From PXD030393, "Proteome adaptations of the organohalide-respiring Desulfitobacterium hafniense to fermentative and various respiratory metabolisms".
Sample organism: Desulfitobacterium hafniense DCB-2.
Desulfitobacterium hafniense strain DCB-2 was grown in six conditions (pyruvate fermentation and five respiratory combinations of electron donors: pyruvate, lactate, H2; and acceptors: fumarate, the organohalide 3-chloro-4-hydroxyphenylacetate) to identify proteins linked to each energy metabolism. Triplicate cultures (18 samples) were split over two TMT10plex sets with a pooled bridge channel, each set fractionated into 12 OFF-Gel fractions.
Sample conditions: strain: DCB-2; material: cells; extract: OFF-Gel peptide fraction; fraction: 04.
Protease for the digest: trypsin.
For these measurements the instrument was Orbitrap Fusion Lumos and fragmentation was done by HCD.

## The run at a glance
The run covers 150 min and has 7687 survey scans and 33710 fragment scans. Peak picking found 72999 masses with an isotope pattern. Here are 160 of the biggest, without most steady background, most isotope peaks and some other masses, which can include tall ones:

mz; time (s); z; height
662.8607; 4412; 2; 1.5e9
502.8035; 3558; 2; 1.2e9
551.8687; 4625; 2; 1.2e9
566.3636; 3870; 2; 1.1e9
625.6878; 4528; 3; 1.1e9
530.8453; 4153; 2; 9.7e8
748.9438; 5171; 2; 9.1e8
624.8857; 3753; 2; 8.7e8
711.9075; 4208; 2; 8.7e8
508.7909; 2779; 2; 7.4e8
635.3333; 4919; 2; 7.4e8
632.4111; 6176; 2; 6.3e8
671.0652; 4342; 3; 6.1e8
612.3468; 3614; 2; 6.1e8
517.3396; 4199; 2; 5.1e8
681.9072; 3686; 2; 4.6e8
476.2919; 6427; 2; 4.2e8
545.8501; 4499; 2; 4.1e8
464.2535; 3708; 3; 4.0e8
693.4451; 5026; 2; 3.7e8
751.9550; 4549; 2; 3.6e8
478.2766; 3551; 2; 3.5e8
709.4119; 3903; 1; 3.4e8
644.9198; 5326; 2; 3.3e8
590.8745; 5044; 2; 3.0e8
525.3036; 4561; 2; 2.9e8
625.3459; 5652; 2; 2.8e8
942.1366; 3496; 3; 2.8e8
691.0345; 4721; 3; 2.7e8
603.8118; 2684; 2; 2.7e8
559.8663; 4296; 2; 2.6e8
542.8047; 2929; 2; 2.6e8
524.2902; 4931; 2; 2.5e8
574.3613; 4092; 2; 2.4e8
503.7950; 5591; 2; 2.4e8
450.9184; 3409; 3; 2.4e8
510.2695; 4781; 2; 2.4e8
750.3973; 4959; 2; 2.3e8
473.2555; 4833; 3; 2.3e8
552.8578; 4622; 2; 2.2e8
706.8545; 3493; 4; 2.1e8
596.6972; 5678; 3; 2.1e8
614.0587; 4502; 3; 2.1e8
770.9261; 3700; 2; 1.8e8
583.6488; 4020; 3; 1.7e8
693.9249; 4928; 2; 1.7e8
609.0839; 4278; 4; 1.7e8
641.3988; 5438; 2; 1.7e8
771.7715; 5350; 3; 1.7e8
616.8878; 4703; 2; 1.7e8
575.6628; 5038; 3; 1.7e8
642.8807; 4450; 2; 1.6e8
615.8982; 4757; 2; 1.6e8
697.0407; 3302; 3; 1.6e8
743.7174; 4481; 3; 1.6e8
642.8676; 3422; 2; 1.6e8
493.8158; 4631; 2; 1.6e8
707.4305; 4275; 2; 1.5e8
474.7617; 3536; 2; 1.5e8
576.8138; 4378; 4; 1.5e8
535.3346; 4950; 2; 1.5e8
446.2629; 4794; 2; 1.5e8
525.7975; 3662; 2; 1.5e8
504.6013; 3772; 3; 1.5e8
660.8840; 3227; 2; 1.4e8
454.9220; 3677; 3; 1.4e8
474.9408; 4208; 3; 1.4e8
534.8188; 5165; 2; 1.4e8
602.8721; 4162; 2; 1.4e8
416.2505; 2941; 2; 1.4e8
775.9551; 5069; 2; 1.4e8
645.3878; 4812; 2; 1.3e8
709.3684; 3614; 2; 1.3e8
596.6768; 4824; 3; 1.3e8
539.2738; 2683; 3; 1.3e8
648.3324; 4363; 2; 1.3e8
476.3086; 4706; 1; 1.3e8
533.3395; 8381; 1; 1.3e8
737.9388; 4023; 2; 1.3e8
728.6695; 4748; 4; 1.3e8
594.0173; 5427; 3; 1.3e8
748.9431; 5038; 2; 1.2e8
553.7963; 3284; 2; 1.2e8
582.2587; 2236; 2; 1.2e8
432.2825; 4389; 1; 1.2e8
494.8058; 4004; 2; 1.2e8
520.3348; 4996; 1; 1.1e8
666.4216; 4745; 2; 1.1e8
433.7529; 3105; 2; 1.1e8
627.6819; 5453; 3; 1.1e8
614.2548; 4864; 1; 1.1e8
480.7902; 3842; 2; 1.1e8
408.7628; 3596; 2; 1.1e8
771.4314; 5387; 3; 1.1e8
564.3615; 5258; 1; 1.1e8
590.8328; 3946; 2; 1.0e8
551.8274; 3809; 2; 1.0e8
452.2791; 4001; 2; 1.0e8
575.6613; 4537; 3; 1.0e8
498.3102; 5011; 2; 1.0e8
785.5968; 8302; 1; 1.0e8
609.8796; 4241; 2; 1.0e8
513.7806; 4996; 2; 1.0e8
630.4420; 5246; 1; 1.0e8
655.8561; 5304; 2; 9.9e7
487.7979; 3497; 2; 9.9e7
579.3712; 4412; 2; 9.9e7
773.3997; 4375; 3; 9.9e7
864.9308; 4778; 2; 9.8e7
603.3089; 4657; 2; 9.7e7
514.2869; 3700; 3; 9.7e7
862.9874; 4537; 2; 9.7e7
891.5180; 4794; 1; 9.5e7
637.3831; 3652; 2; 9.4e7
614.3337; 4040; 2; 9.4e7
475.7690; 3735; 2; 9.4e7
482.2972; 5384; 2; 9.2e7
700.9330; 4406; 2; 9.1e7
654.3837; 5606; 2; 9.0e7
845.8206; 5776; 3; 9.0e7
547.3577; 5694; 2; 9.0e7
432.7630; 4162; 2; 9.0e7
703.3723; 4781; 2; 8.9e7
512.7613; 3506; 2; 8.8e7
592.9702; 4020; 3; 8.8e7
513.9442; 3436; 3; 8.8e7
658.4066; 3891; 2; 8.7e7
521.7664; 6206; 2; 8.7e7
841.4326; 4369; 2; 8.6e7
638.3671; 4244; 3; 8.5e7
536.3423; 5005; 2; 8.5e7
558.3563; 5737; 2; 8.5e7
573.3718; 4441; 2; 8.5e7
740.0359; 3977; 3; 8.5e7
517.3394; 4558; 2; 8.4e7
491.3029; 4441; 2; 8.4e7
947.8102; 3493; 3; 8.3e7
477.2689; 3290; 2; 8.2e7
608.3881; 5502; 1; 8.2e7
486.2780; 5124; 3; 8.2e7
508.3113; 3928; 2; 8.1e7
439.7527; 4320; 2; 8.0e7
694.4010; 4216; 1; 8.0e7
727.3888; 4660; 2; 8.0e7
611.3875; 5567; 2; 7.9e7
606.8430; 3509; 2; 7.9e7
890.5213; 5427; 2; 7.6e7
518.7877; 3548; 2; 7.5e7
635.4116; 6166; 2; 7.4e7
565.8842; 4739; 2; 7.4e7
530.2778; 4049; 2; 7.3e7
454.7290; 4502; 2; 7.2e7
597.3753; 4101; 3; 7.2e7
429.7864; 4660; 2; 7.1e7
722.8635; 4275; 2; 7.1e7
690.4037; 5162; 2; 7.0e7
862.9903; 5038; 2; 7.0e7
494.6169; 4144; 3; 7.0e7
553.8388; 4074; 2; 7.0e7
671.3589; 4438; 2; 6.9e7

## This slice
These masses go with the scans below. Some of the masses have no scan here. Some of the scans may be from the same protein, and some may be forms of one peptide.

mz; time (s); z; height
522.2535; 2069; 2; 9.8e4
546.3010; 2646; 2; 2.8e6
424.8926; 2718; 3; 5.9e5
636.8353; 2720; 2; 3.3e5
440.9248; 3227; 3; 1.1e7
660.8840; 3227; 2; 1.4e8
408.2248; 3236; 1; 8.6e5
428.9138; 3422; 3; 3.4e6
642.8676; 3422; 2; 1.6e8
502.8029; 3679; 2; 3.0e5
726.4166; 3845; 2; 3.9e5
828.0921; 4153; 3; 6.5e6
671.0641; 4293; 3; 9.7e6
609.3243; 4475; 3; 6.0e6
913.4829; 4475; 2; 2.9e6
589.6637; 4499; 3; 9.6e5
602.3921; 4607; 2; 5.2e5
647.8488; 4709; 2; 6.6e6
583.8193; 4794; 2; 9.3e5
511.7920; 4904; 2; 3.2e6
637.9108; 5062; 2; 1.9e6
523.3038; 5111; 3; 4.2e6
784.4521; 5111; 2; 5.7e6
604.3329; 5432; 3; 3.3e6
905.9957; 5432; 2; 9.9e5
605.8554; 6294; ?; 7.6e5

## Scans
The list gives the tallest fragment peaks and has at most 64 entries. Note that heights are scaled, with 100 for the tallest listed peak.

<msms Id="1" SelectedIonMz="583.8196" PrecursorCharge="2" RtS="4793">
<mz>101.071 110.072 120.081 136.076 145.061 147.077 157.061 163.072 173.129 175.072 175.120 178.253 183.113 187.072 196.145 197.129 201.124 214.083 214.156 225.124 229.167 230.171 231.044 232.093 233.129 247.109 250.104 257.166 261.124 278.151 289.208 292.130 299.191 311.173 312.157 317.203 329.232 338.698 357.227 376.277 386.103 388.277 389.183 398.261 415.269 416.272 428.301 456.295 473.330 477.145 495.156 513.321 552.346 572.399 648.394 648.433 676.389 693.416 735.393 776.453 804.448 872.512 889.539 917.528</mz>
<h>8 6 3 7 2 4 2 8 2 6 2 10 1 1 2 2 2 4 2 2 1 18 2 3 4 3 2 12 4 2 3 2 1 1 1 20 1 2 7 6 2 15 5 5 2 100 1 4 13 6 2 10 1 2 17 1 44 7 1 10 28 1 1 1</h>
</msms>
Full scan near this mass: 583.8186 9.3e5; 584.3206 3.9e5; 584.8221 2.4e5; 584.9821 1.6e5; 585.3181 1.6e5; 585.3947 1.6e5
Best hit: (tmt)-SVPYQLSSG (confidence 99%)
Protein: Putative cell wall binding repeat 2-containing protein (Dhaf_4483, B8FWI6)
Assigned peaks: 163.072 [y2] | 250.104 [y3] | 317.203 [b1] | 416.272 [b2] | 513.321 [b3] | 676.389 [b4] | 804.448 [b5] | 917.528 [b6] | 145.061 [y2-H2O] | 232.093 [y3-H2O] | 398.261 [b2-H2O] | 289.208 [a1] | 388.277 [a2] | 648.394 [a4] | 776.453 [a5] | 889.539 [a6] | 147.077 [internal-SS-CO] | 157.061 [internal-SS-H2O] | 173.129 [internal-LS-CO] | 175.072 [internal-SS] | 183.113 [internal-LS-H2O] | 197.129 [internal-VP] | 201.124 [internal-LS] | 233.129 [internal-PY-CO] | 261.124 [internal-PY] | 292.130 [internal-YQ] | 389.183 [internal-PYQ] | 101.071 [imm. Q] | 136.076 [imm. Y] | 230.171 [tag ion]

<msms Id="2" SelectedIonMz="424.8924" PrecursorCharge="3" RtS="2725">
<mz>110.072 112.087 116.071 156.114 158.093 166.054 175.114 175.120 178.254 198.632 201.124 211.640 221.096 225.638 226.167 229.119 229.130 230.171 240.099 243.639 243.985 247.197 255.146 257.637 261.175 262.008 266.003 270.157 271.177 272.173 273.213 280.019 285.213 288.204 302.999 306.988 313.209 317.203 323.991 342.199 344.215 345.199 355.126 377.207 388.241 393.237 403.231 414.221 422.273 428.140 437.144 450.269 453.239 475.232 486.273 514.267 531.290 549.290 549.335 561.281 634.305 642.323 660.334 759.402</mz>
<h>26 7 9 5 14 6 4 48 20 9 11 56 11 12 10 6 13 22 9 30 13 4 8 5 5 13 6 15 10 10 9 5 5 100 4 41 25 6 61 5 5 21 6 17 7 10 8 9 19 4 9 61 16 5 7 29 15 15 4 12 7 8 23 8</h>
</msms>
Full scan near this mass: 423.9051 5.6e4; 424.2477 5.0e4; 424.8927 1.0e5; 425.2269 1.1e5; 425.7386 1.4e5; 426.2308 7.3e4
Best hit: (tmt)-M(ox)HVEQDIR (confidence 99%)
Protein: IstB domain protein ATP-binding protein (Dhaf_2785, B8FX90)
Assigned peaks: 175.120 [y1] | 288.204 [y2] | 403.231 [y3] | 531.290 [y4] | 660.334 [y5] | 759.402 [y6] | 377.207 [b1] | 514.267 [b2] | 257.637 [b2(2+)] | 158.093 [y1-NH3] | 271.177 [y2-NH3] | 642.323 [y5-H2O] | 450.269 [b2-CH4SO] | 549.335 [b3-CH4SO] | 486.273 [a2] | 110.072 [imm. H] | 112.087 [imm. R-NH3] | 230.171 [tag ion]

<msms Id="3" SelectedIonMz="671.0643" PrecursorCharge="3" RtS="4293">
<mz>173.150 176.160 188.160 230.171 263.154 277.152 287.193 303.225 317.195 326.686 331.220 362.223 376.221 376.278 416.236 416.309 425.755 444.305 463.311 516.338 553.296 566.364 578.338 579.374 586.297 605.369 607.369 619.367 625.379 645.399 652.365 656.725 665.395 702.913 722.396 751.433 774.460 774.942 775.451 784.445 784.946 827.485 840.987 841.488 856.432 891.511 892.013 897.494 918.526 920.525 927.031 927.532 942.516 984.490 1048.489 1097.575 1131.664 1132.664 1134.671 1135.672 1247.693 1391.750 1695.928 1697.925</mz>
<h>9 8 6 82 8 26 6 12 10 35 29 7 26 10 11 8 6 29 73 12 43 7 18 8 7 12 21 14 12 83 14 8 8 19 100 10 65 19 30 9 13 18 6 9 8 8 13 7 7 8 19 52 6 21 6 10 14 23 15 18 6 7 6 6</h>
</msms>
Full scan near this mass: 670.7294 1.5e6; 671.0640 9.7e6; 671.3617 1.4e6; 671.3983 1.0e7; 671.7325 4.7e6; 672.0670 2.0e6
Best hit: (tmt)-TLYDGTK(tmt)PVDSK(tmt) (confidence 99%)
Protein: Putative cell wall binding repeat 2-containing protein (Dhaf_4483, B8FWI6)
Assigned peaks: 376.278 [y1] | 463.311 [y2] | 578.338 [y3] | 774.460 [y5] | 566.364 [y6(2+)] | 645.399 [y8(2+)] | 702.913 [y9(2+)] | 784.445 [y10(2+)] | 840.987 [y11(2+)] | 331.220 [b1] | 444.305 [b2] | 607.369 [b3] | 722.396 [b4] | 619.367 [b7(2+)] | 774.942 [b10(2+)] | 303.225 [a1] | 416.309 [a2] | 579.374 [a3] | 665.395 [precursor-NH3(3+)] | 516.338 [internal-GTK(tmt)] | 230.171 [tag ion] | 784.946 [y10(2+) 13C] | 841.488 [y11(2+) 13C]

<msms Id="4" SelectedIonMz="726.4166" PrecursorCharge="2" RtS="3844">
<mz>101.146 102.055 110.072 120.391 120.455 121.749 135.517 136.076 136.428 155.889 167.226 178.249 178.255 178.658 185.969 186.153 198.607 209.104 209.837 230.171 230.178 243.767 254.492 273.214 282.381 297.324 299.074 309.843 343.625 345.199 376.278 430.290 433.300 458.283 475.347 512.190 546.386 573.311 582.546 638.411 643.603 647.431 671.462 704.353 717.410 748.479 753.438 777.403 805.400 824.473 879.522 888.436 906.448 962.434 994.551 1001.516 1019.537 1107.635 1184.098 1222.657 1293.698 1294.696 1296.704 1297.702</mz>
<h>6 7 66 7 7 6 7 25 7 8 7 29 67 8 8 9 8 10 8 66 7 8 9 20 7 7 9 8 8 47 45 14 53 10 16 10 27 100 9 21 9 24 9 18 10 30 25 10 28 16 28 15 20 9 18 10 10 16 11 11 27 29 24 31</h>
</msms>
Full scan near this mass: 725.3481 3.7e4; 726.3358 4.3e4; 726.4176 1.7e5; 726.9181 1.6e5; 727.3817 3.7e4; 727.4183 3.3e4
Best hit: (tmt)-DIDMTTLGK(tmt) (confidence 99%)
Protein: Putative cell wall binding repeat 2-containing protein (Dhaf_4483, B8FWI6)
Assigned peaks: 376.278 [y1] | 433.300 [y2] | 546.386 [y3] | 647.431 [y4] | 748.479 [y5] | 879.522 [y6] | 994.551 [y7] | 1107.635 [y8] | 345.199 [b1] | 458.283 [b2] | 573.311 [b3] | 704.353 [b4] | 805.400 [b5] | 906.448 [b6] | 1019.537 [b7] | 888.436 [b6-H2O] | 1001.516 [b7-H2O] | 430.290 [a2] | 777.403 [a5] | 717.410 [precursor-H2O(2+)] | 230.171 [tag ion]

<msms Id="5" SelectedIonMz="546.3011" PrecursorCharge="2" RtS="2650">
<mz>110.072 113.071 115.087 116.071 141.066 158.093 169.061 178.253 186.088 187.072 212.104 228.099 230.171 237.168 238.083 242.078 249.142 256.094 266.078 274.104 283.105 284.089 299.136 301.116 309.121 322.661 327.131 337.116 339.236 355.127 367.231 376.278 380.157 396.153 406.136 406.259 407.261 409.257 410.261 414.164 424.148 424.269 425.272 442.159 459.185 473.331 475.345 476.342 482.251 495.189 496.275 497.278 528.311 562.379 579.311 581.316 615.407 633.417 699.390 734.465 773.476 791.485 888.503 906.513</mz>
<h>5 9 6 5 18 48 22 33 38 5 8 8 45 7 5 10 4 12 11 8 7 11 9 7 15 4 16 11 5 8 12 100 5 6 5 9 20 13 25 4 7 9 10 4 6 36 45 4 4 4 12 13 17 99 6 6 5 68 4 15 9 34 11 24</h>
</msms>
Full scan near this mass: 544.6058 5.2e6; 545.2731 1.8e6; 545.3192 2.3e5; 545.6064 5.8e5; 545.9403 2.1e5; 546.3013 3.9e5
Best hit: NADGTASVK(tmt) (confidence 99%)
Protein: Putative cell wall binding repeat 2-containing protein (Dhaf_4483, B8FWI6)
Assigned peaks: 376.278 [y1] | 475.345 [y2] | 562.379 [y3] | 633.417 [y4] | 734.465 [y5] | 791.485 [y6] | 906.513 [y7] | 186.088 [b2] | 301.116 [b3] | 459.185 [b5] | 615.407 [y4-H2O] | 773.476 [y6-H2O] | 888.503 [y7-H2O] | 169.061 [b2-NH3] | 283.105 [b3-H2O] | 284.089 [b3-NH3] | 442.159 [b5-NH3] | 158.093 [a2] | 187.072 [internal-AD] | 256.094 [internal-DGT-H2O] | 274.104 [internal-DGT] | 230.171 [tag ion]

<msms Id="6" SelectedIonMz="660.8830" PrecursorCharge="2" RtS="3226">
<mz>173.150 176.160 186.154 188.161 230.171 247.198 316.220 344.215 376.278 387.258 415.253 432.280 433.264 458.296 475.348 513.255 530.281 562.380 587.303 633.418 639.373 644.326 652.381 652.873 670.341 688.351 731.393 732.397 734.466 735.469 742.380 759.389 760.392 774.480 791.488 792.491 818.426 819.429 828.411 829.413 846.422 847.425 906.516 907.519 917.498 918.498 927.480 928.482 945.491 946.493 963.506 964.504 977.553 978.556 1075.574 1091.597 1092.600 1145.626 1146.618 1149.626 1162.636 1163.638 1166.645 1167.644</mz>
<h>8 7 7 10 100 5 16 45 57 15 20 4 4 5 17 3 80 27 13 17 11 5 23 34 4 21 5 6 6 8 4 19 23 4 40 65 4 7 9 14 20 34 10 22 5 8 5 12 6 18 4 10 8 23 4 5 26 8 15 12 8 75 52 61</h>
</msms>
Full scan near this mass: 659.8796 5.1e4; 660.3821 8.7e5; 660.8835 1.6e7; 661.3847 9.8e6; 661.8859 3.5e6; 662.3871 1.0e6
Compared with scan 5, this peptide measures about 229.16 Da heavier. The peaks in common include scan 5's y1, y2, y3, y4, y5, y6 and y7. Moved by the same mass: that scan's b2 to 415.253, b3 to 530.281, b5 to 688.351.
Best hit: (tmt)-NADGTASVK(tmt) (confidence 99%)
Protein: Putative cell wall binding repeat 2-containing protein (Dhaf_4483, B8FWI6)
Assigned peaks: 376.278 [y1] | 475.348 [y2] | 562.380 [y3] | 633.418 [y4] | 734.466 [y5] | 791.488 [y6] | 906.516 [y7] | 977.553 [y8] | 344.215 [b1] | 415.253 [b2] | 530.281 [b3] | 587.303 [b4] | 688.351 [b5] | 759.389 [b6] | 846.422 [b7] | 945.491 [b8] | 513.255 [b3-NH3] | 670.341 [b5-H2O] | 828.411 [b7-H2O] | 927.480 [b8-H2O] | 316.220 [a1] | 387.258 [a2] | 731.393 [a6] | 818.426 [a7] | 917.498 [a8] | 230.171 [tag ion]

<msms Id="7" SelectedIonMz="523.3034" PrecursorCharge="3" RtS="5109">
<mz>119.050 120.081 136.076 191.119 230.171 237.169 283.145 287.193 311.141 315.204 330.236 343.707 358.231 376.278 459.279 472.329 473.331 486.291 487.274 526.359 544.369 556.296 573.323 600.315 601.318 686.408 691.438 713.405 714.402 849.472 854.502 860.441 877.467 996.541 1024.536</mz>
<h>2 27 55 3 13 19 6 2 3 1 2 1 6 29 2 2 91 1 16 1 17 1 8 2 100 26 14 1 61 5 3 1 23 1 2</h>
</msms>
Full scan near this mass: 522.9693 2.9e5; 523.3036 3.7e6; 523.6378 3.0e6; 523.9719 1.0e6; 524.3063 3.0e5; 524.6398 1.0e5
Best hit: (tmt)-GAQ(deam)NIYFAPK(tmt) (confidence 70%) / (tmt)-GAQN(deam)IYFAPK(tmt) (confidence 30%)
Protein: Putative cell wall binding repeat 2-containing protein (Dhaf_4483, B8FWI6)
Assigned peaks under the best match: 376.278 [y1] | 473.331 [y2] | 237.169 [y2(2+)] | 544.369 [y3] | 691.438 [y4] | 854.502 [y5] | 287.193 [b1] | 358.231 [b2] | 487.274 [b3] | 601.318 [b4] | 714.402 [b5] | 877.467 [b6] | 1024.536 [b7] | 526.359 [y3-H2O] | 860.441 [b6-NH3] | 330.236 [a2] | 459.279 [a3] | 573.323 [a4] | 686.408 [a5] | 849.472 [a6] | 996.541 [a7] | 283.145 [internal-YF-CO] | 311.141 [internal-YF] | 120.081 [imm. F] | 136.076 [imm. Y] | 230.171 [tag ion]

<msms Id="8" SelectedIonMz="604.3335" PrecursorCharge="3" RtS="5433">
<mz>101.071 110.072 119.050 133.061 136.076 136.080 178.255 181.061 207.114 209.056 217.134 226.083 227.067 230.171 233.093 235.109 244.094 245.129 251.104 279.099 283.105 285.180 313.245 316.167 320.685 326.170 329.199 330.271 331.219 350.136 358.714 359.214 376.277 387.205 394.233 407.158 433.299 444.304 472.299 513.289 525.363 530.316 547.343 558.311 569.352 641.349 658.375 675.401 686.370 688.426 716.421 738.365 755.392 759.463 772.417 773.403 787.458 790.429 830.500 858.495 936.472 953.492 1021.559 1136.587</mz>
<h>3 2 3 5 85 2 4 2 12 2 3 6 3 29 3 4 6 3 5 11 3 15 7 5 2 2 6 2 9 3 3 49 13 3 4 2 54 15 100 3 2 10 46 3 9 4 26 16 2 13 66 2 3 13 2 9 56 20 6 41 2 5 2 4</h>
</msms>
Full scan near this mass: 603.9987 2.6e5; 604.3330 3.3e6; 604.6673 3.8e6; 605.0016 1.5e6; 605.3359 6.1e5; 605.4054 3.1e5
Best hit: (tmt)-EIPFAAYDQNGK(tmt) (confidence 99%)
Protein: Putative cell wall binding repeat 2-containing protein (Dhaf_4483, B8FWI6)
Assigned peaks: 376.277 [y1] | 433.299 [y2] | 547.343 [y3] | 675.401 [y4] | 790.429 [y5] | 953.492 [y6] | 359.214 [b1] | 472.299 [b2] | 569.352 [b3] | 716.421 [b4] | 787.458 [b5] | 858.495 [b6] | 1021.559 [b7] | 1136.587 [b8] | 530.316 [y3-NH3] | 658.375 [y4-NH3] | 772.417 [y5-H2O] | 773.403 [y5-NH3] | 387.205 [y5-NH3(2+)] | 936.472 [y6-NH3] | 331.219 [a1] | 444.304 [a2] | 688.426 [a4] | 759.463 [a5] | 830.500 [a6] | 207.114 [internal-AY-CO] | 217.134 [internal-PF-CO] | 235.109 [internal-AY] | 244.094 [internal-DQ] | 245.129 [internal-PF] | 251.104 [internal-YD-CO] | 279.099 [internal-YD] | 316.167 [internal-PFA] | 350.136 [internal-AYD] | 407.158 [internal-YDQ] | 101.071 [imm. Q] | 136.076 [imm. Y] | 230.171 [tag ion]

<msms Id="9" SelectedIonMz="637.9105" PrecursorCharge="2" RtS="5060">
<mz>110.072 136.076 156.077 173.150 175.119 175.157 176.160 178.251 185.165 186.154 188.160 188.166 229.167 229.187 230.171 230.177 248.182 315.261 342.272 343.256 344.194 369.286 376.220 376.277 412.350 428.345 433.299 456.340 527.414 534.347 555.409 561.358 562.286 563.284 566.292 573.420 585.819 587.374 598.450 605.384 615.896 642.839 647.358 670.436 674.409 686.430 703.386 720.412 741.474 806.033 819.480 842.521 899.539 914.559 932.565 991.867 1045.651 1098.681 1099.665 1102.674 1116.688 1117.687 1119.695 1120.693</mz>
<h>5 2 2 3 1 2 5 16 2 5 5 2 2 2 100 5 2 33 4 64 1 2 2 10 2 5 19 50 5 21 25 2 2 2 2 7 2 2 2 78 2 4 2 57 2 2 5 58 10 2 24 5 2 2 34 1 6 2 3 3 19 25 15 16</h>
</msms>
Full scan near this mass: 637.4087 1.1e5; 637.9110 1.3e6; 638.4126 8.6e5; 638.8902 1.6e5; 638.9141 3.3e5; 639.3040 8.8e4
Best hit: (tmt)-ILVN(deam)ATGK(tmt) (confidence 99%)
Protein: Putative cell wall binding repeat 2-containing protein (Dhaf_4483, B8FWI6)
Assigned peaks: 376.277 [y1] | 433.299 [y2] | 534.347 [y3] | 605.384 [y4] | 720.412 [y5] | 819.480 [y6] | 932.565 [y7] | 343.256 [b1] | 456.340 [b2] | 555.409 [b3] | 670.436 [b4] | 741.474 [b5] | 842.521 [b6] | 899.539 [b7] | 587.374 [y4-H2O] | 703.386 [y5-NH3] | 914.559 [y7-H2O] | 315.261 [a1] | 428.345 [a2] | 527.414 [a3] | 230.171 [tag ion]

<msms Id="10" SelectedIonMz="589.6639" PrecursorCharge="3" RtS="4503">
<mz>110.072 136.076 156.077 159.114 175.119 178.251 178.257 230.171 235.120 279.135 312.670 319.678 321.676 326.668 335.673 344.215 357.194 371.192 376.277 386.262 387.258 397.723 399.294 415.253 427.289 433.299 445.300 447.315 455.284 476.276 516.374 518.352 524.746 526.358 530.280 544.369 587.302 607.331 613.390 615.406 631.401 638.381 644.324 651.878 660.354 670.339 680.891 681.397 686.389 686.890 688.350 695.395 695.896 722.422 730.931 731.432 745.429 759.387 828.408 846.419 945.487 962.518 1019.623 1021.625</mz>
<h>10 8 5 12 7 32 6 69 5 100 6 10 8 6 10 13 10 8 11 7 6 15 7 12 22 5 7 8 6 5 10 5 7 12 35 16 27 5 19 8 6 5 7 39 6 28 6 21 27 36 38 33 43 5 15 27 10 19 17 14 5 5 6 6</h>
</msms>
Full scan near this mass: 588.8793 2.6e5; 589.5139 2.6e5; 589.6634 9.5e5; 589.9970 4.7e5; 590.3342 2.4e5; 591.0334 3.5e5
Against scan 6, this peptide measures about 446.22 Da heavier. Recurring here: scan 6's b1, b2, b3, b4, b5, b6, b7 and b8.
Best hit: (tmt)-NADGTASVK(tmt)SVPY (confidence 99%)
Protein: Putative cell wall binding repeat 2-containing protein (Dhaf_4483, B8FWI6)
Assigned peaks: 279.135 [y2] | 344.215 [b1] | 415.253 [b2] | 530.280 [b3] | 587.302 [b4] | 688.350 [b5] | 759.387 [b6] | 846.419 [b7] | 945.487 [b8] | 651.878 [b9(2+)] | 695.395 [b10(2+)] | 670.339 [b5-H2O] | 828.408 [b7-H2O] | 686.389 [b10-H2O(2+)] | 387.258 [a2] | 660.354 [a5] | 427.289 [internal-K(tmt)S-H2O] | 445.300 [internal-K(tmt)S] | 526.358 [internal-SVK(tmt)-H2O] | 544.369 [internal-SVK(tmt)] | 615.406 [internal-ASVK(tmt)] | 631.401 [internal-SVK(tmt)S] | 136.076 [imm. Y] | 230.171 [tag ion] | 686.890 [b10-H2O(2+) 13C] | 695.896 [b10(2+) 13C]

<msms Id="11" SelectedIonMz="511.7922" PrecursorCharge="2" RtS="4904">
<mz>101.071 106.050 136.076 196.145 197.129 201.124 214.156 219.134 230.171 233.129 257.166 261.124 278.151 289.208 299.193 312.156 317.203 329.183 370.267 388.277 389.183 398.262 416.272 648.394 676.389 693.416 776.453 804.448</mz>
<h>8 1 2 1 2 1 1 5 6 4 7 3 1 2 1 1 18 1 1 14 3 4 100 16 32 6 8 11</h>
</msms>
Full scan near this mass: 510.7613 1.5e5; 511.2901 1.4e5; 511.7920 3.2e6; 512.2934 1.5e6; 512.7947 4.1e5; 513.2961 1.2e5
Compared with scan 1, this peptide measures about 144.05 Da lighter. The peaks in common include that scan's b1, b2, b4 and b5. Moved by the same mass: scan 1's y3 to 106.050 (y1 here).
Best hit: (tmt)-SVPYQLS (confidence 98%)
Protein: Putative cell wall binding repeat 2-containing protein (Dhaf_4483, B8FWI6)
Assigned peaks: 106.050 [y1] | 219.134 [y2] | 317.203 [b1] | 416.272 [b2] | 676.389 [b4] | 804.448 [b5] | 201.124 [y2-H2O] | 329.183 [y3-H2O] | 398.262 [b2-H2O] | 289.208 [a1] | 388.277 [a2] | 648.394 [a4] | 776.453 [a5] | 197.129 [internal-VP] | 233.129 [internal-PY-CO] | 261.124 [internal-PY] | 389.183 [internal-PYQ] | 101.071 [imm. Q] | 136.076 [imm. Y] | 230.171 [tag ion]

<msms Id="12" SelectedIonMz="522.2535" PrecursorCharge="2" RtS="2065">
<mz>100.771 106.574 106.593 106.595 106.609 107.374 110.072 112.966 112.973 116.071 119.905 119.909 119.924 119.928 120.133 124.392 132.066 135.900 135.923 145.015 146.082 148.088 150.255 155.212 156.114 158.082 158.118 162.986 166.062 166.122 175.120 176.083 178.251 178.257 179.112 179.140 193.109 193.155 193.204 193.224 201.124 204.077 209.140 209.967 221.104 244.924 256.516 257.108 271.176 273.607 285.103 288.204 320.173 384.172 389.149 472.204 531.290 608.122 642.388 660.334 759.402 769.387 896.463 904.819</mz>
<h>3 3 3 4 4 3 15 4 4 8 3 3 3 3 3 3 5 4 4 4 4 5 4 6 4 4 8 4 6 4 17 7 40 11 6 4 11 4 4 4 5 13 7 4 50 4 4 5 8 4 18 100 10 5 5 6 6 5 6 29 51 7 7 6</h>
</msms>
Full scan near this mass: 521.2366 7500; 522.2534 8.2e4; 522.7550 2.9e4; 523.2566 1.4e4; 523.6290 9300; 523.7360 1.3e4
Compared with scan 2, the neutral mass is about 229.16 Da lighter. The peaks in common include that scan's y1, y2, y4, y5 and y6. Moved by the same mass: scan 2's b2 to 285.103.
Best hit: M(ox)HVEQDIR (confidence 99%)
Protein: IstB domain protein ATP-binding protein (Dhaf_2785, B8FX90)
Assigned peaks: 175.120 [y1] | 288.204 [y2] | 531.290 [y4] | 660.334 [y5] | 759.402 [y6] | 896.463 [y7] | 285.103 [b2] | 384.172 [b3] | 257.108 [b4(2+)] | 271.176 [y2-NH3] | 221.104 [b2-CH4SO] | 320.173 [b3-CH4SO] | 472.204 [internal-VEQD] | 110.072 [imm. H]

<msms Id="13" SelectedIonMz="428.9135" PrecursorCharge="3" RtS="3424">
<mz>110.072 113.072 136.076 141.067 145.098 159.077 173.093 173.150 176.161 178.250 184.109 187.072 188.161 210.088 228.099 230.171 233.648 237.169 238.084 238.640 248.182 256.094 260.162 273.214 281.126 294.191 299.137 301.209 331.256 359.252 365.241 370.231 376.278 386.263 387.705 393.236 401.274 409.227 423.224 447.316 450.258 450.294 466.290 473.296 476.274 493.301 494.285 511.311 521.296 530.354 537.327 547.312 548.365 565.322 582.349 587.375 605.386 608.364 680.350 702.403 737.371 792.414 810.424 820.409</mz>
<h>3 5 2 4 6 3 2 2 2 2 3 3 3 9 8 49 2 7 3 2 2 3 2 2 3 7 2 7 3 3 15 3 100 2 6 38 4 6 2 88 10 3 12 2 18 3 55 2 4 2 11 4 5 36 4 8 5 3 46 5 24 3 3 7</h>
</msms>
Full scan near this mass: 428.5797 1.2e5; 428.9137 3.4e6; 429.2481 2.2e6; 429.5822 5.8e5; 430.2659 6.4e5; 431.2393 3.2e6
Best hit: (tmt)-YTADGTAK(tmt) (confidence 99%)
Protein: Putative cell wall binding repeat 2-containing protein (Dhaf_4483, B8FWI6)
Assigned peaks: 376.278 [y1] | 447.316 [y2] | 548.365 [y3] | 605.386 [y4] | 393.236 [b1] | 494.285 [b2] | 565.322 [b3] | 680.350 [b4] | 737.371 [b5] | 359.252 [y1-NH3] | 530.354 [y3-H2O] | 587.375 [y4-H2O] | 294.191 [y4-H2O(2+)] | 702.403 [y5-H2O] | 476.274 [b2-H2O] | 547.312 [b3-H2O] | 820.409 [b6-H2O] | 365.241 [a1] | 466.290 [a2] | 537.327 [a3] | 141.067 [internal-GT-H2O] | 145.098 [internal-TA-CO] | 159.077 [internal-GT] | 173.093 [internal-TA] | 187.072 [internal-AD] | 136.076 [imm. Y] | 230.171 [tag ion]

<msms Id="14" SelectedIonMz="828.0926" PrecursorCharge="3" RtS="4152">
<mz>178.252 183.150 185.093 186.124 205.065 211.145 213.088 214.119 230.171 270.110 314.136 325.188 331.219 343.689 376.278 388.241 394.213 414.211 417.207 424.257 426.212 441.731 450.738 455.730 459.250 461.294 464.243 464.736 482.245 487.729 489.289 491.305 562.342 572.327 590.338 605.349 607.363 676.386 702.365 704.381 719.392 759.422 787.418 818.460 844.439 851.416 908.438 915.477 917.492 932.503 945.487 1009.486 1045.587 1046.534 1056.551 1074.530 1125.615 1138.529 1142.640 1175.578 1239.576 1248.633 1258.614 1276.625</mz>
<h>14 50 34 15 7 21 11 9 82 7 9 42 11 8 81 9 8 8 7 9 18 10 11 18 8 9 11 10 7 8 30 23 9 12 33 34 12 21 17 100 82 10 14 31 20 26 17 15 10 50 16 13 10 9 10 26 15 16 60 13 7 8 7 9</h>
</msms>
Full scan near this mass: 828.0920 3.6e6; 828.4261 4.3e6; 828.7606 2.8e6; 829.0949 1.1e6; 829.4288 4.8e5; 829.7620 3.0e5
Best hit: (tmt)-TGTTNM(ox)GTETTPINVNNDK(tmt) (confidence 99%)
Protein: Putative cell wall binding repeat 2-containing protein (Dhaf_4483, B8FWI6)
Assigned peaks: 376.278 [y1] | 491.305 [y2] | 605.349 [y3] | 719.392 [y4] | 818.460 [y5] | 932.503 [y6] | 1045.587 [y7] | 1142.640 [y8] | 331.219 [b1] | 388.241 [b2] | 489.289 [b3] | 590.338 [b4] | 704.381 [b5] | 851.416 [b6] | 908.438 [b7] | 1009.486 [b8] | 1138.529 [b9] | 1239.576 [b10] | 702.365 [y4-NH3] | 915.477 [y6-NH3] | 1125.615 [y8-NH3] | 572.327 [b4-H2O] | 787.418 [b6-CH4SO] | 844.439 [b7-CH4SO] | 945.487 [b8-CH4SO] | 1074.530 [b9-CH4SO] | 1175.578 [b10-CH4SO] | 1276.625 [b11-CH4SO] | 461.294 [a3] | 562.342 [a4] | 676.386 [a5] | 183.150 [internal-PI-CO] | 186.124 [internal-NV-CO] | 205.065 [internal-M(ox)G] | 211.145 [internal-PI] | 214.119 [internal-NV] | 325.188 [internal-PIN] | 424.257 [internal-PINV] | 230.171 [tag ion]

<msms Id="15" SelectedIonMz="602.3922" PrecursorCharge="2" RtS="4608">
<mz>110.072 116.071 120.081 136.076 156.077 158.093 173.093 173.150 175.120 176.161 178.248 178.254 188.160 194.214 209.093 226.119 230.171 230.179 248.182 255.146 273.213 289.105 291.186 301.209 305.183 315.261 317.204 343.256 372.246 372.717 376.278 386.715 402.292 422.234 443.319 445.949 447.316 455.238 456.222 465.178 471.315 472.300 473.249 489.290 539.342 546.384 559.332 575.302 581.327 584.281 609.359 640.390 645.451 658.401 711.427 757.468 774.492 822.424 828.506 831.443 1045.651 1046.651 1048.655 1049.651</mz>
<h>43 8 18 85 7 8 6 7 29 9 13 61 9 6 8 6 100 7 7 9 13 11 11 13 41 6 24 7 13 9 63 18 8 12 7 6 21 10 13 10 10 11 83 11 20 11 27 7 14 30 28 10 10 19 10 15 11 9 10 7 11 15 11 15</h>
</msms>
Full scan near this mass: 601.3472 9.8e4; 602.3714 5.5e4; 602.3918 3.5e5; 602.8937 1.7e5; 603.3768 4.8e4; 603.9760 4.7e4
Best hit: (tmt)-SIEVVAK(tmt) (confidence 99%)
Protein: Putative cell wall binding repeat 2-containing protein (Dhaf_4483, B8FWI6)
Assigned peaks: 376.278 [y1] | 447.316 [y2] | 546.384 [y3] | 645.451 [y4] | 774.492 [y5] | 317.204 [b1] | 559.332 [b3] | 658.401 [b4] | 757.468 [b5] | 828.506 [b6] | 640.390 [b4-H2O] | 402.292 [a2] | 230.171 [tag ion]

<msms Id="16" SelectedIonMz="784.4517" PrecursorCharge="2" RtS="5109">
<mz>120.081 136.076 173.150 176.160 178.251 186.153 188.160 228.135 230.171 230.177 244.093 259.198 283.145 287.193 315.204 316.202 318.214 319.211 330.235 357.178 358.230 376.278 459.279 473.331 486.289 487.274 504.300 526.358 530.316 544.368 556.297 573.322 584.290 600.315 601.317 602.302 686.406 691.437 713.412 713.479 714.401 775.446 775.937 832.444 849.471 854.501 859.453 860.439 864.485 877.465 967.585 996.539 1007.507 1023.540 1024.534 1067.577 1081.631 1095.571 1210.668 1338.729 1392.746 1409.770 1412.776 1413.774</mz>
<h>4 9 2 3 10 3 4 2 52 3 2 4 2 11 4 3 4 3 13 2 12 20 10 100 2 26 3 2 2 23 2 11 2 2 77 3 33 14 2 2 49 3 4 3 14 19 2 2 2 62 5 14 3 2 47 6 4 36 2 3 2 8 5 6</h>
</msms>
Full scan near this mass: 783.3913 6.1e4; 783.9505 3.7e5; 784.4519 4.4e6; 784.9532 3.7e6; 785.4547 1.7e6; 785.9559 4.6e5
Best hit: (tmt)-GAQ(deam)NIYFAPK(tmt) (confidence 98%)
Protein: Putative cell wall binding repeat 2-containing protein (Dhaf_4483, B8FWI6)
Assigned peaks: 376.278 [y1] | 473.331 [y2] | 544.368 [y3] | 691.437 [y4] | 854.501 [y5] | 967.585 [y6] | 1081.631 [y7] | 1210.668 [y8] | 287.193 [b1] | 358.230 [b2] | 487.274 [b3] | 601.317 [b4] | 714.401 [b5] | 877.465 [b6] | 1024.534 [b7] | 1095.571 [b8] | 526.358 [y3-H2O] | 584.290 [b4-NH3] | 859.453 [b6-H2O] | 860.439 [b6-NH3] | 1007.507 [b7-NH3] | 259.198 [a1] | 330.235 [a2] | 459.279 [a3] | 573.322 [a4] | 686.406 [a5] | 849.471 [a6] | 996.539 [a7] | 1067.577 [a8] | 775.446 [precursor-H2O(2+)] | 775.937 [precursor-NH3(2+)] | 228.135 [internal-NI] | 244.093 [internal-Q(deam)N] | 357.178 [internal-Q(deam)NI] | 120.081 [imm. F] | 136.076 [imm. Y] | 230.171 [tag ion]

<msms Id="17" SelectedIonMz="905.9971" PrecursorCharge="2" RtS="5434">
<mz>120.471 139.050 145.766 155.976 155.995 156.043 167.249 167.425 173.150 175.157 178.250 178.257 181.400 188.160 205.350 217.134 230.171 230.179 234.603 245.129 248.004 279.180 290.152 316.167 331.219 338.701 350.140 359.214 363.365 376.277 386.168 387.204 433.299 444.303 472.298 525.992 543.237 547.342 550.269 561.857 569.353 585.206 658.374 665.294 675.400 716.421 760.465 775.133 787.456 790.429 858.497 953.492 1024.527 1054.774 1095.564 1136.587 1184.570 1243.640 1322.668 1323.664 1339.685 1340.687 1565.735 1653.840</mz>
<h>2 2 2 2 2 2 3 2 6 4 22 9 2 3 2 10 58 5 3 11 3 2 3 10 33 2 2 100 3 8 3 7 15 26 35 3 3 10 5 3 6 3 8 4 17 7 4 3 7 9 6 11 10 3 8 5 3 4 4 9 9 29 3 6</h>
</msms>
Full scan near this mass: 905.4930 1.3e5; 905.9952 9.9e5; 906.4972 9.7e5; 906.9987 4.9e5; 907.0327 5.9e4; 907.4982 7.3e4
Same neutral mass as scan 8, at another charge and at about the same time. Shared peaks include that scan's b6, b8, y1, y2, y3, y4, y5 and y6.
Best hit: (tmt)-EIPFAAYDQNGK(tmt) (confidence 99%)
Protein: Putative cell wall binding repeat 2-containing protein (Dhaf_4483, B8FWI6)
Assigned peaks: 376.277 [y1] | 433.299 [y2] | 547.342 [y3] | 675.400 [y4] | 790.429 [y5] | 953.492 [y6] | 1024.527 [y7] | 1095.564 [y8] | 1339.685 [y10] | 359.214 [b1] | 472.298 [b2] | 569.353 [b3] | 716.421 [b4] | 787.456 [b5] | 858.497 [b6] | 1136.587 [b8] | 658.374 [y4-NH3] | 1322.668 [y10-NH3] | 331.219 [a1] | 444.303 [a2] | 217.134 [internal-PF-CO] | 245.129 [internal-PF] | 290.152 [internal-FAA] | 316.167 [internal-PFA] | 387.204 [internal-PFAA] | 550.269 [internal-PFAAY] | 665.294 [internal-PFAAYD] | 230.171 [tag ion]

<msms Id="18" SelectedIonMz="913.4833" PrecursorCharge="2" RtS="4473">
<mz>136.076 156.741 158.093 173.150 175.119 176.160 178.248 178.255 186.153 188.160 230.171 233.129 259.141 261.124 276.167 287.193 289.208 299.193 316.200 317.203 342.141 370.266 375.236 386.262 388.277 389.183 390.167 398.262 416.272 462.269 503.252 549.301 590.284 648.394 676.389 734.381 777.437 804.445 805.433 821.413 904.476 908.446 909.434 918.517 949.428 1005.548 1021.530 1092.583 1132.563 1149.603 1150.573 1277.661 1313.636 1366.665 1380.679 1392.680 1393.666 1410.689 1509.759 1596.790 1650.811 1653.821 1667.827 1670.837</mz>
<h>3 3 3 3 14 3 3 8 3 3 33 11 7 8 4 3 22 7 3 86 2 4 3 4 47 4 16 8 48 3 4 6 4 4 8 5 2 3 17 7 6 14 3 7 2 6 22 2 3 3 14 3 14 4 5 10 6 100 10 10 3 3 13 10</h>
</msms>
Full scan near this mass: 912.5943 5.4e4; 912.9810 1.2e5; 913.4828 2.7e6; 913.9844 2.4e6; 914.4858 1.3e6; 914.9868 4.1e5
Against scan 1, the neutral mass is about 659.33 Da heavier. Shared peaks include that scan's b1, b2 and b4.
Best hit: (tmt)-SVPYQ(deam)LSSGQSSVTR (confidence 99%)
Protein: Putative cell wall binding repeat 2-containing protein (Dhaf_4483, B8FWI6)
Assigned peaks: 175.119 [y1] | 276.167 [y2] | 375.236 [y3] | 462.269 [y4] | 549.301 [y5] | 734.381 [y7] | 821.413 [y8] | 908.446 [y9] | 1021.530 [y10] | 1150.573 [y11] | 1313.636 [y12] | 1410.689 [y13] | 1509.759 [y14] | 317.203 [b1] | 416.272 [b2] | 676.389 [b4] | 805.433 [b5] | 918.517 [b6] | 1005.548 [b7] | 1092.583 [b8] | 1149.603 [b9] | 1277.661 [b10] | 158.093 [y1-NH3] | 259.141 [y2-NH3] | 1392.680 [y13-H2O] | 1393.666 [y13-NH3] | 398.262 [b2-H2O] | 289.208 [a1] | 388.277 [a2] | 648.394 [a4] | 777.437 [a5] | 904.476 [precursor-H2O(2+)] | 233.129 [internal-PY-CO] | 261.124 [internal-PY] | 390.167 [internal-PYQ(deam)] | 503.252 [internal-PYQ(deam)L] | 590.284 [internal-PYQ(deam)LS] | 136.076 [imm. Y] | 230.171 [tag ion]

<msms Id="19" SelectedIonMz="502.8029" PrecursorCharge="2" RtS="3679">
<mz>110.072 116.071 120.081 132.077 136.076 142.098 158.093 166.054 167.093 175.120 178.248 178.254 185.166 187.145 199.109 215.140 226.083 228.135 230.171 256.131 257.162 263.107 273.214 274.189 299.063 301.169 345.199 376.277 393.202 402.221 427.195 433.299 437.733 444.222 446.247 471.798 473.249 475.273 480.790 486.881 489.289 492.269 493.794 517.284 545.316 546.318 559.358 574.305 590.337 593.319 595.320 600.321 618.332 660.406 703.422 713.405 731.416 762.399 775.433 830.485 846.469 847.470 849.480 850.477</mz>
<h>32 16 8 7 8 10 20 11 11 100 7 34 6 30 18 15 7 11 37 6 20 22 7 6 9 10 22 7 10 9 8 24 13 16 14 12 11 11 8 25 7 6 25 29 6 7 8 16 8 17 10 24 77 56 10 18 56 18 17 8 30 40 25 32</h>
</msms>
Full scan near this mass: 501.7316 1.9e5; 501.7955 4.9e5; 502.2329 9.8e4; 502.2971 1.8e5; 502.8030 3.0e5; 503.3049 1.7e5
Best hit: (tmt)-DTATLVR (confidence 99%)
Protein: Putative cell wall binding repeat 2-containing protein (Dhaf_4483, B8FWI6)
Assigned peaks: 175.120 [y1] | 274.189 [y2] | 559.358 [y5] | 660.406 [y6] | 345.199 [b1] | 446.247 [b2] | 517.284 [b3] | 618.332 [b4] | 731.416 [b5] | 830.485 [b6] | 158.093 [y1-NH3] | 257.162 [y2-NH3] | 600.321 [b4-H2O] | 713.405 [b5-H2O] | 489.289 [a3] | 590.337 [a4] | 703.422 [a5] | 493.794 [precursor-H2O(2+)] | 187.145 [internal-TL-CO] | 215.140 [internal-TL] | 230.171 [tag ion]

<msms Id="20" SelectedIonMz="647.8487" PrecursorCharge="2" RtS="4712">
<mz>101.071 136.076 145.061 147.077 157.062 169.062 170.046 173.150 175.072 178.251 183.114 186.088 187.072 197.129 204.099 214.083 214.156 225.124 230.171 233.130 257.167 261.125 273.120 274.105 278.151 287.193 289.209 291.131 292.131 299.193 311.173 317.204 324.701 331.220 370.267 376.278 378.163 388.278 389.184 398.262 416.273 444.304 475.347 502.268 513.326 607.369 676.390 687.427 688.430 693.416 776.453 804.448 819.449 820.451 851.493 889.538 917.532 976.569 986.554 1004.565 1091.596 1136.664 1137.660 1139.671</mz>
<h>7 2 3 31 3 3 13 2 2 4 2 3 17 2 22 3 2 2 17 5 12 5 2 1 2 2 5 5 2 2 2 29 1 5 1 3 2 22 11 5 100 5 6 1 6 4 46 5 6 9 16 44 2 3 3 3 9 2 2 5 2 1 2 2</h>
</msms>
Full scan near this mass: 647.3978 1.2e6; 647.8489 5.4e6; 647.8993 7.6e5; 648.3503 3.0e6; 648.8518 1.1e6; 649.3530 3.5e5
Compared with scan 1, the neutral mass is about 128.06 Da heavier. Shared peaks include scan 1's b1, b2, b3, b4, b5 and b6. Moved by the same mass: that scan's y2 to 291.131 (y3 here), y3 to 378.163 (y4 here).
Best hit: (tmt)-SVPYQLSSGQ (confidence 99%)
Protein: Putative cell wall binding repeat 2-containing protein (Dhaf_4483, B8FWI6)
Assigned peaks: 147.077 [y1] | 204.099 [y2] | 291.131 [y3] | 378.163 [y4] | 317.204 [b1] | 416.273 [b2] | 513.326 [b3] | 676.390 [b4] | 804.448 [b5] | 917.532 [b6] | 1004.565 [b7] | 1091.596 [b8] | 186.088 [y2-H2O] | 187.072 [y2-NH3] | 273.120 [y3-H2O] | 274.105 [y3-NH3] | 398.262 [b2-H2O] | 986.554 [b7-H2O] | 289.209 [a1] | 388.278 [a2] | 776.453 [a5] | 889.538 [a6] | 976.569 [a7] | 145.061 [internal-SG] | 157.062 [internal-SS-H2O] | 175.072 [internal-SS] | 197.129 [internal-VP] | 233.130 [internal-PY-CO] | 261.125 [internal-PY] | 292.131 [internal-YQ] | 389.184 [internal-PYQ] | 502.268 [internal-PYQL] | 101.071 [imm. Q] | 136.076 [imm. Y] | 230.171 [tag ion]

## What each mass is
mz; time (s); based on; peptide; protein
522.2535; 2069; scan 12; M(ox)HVEQDIR; IstB domain protein ATP-binding protein (B8FX90)
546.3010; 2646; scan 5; NADGTASVK(tmt); Putative cell wall binding repeat 2-containing protein (B8FWI6)
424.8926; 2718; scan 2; (tmt)-M(ox)HVEQDIR; IstB domain protein ATP-binding protein (B8FX90)
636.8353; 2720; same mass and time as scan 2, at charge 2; (tmt)-M(ox)HVEQDIR; IstB domain protein ATP-binding protein (B8FX90)
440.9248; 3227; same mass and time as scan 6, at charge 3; (tmt)-NADGTASVK(tmt); Putative cell wall binding repeat 2-containing protein (B8FWI6)
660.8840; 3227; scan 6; (tmt)-NADGTASVK(tmt); Putative cell wall binding repeat 2-containing protein (B8FWI6)
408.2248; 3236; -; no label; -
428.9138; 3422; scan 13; (tmt)-YTADGTAK(tmt); Putative cell wall binding repeat 2-containing protein (B8FWI6)
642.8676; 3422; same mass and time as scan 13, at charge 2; (tmt)-YTADGTAK(tmt); Putative cell wall binding repeat 2-containing protein (B8FWI6)
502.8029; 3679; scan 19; (tmt)-DTATLVR; Putative cell wall binding repeat 2-containing protein (B8FWI6)
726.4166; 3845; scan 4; (tmt)-DIDMTTLGK(tmt); Putative cell wall binding repeat 2-containing protein (B8FWI6)
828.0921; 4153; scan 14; (tmt)-TGTTNM(ox)GTETTPINVNNDK(tmt); Putative cell wall binding repeat 2-containing protein (B8FWI6)
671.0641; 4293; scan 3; (tmt)-TLYDGTK(tmt)PVDSK(tmt); Putative cell wall binding repeat 2-containing protein (B8FWI6)
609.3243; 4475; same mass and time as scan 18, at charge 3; (tmt)-SVPYQ(deam)LSSGQSSVTR; Putative cell wall binding repeat 2-containing protein (B8FWI6)
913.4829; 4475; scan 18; (tmt)-SVPYQ(deam)LSSGQSSVTR; Putative cell wall binding repeat 2-containing protein (B8FWI6)
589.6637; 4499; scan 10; (tmt)-NADGTASVK(tmt)SVPY; Putative cell wall binding repeat 2-containing protein (B8FWI6)
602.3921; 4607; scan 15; (tmt)-SIEVVAK(tmt); Putative cell wall binding repeat 2-containing protein (B8FWI6)
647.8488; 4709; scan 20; (tmt)-SVPYQLSSGQ; Putative cell wall binding repeat 2-containing protein (B8FWI6)
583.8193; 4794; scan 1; (tmt)-SVPYQLSSG; Putative cell wall binding repeat 2-containing protein (B8FWI6)
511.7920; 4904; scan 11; (tmt)-SVPYQLS; Putative cell wall binding repeat 2-containing protein (B8FWI6)
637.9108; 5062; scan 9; (tmt)-ILVN(deam)ATGK(tmt); Putative cell wall binding repeat 2-containing protein (B8FWI6)
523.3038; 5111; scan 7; (tmt)-GAQ(deam)NIYFAPK(tmt) (site uncertain); Putative cell wall binding repeat 2-containing protein (B8FWI6)
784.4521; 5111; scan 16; (tmt)-GAQ(deam)NIYFAPK(tmt); Putative cell wall binding repeat 2-containing protein (B8FWI6)
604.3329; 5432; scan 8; (tmt)-EIPFAAYDQNGK(tmt); Putative cell wall binding repeat 2-containing protein (B8FWI6)
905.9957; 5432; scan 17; (tmt)-EIPFAAYDQNGK(tmt); Putative cell wall binding repeat 2-containing protein (B8FWI6)
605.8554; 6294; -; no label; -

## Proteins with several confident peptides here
- Scans 1, 3, 4, 5, 6, 7, 8, 9, 10, 11, 13, 14, 15, 16, 17, 18, 19 and 20: 15 peptides of Putative cell wall binding repeat 2-containing protein (Dhaf_4483, B8FWI6). These scans cover residues 645-656, 673-703, 780-788, 794-801, 819-837, 861-872, 964-970 and 1055-1072 of its 1135 residues.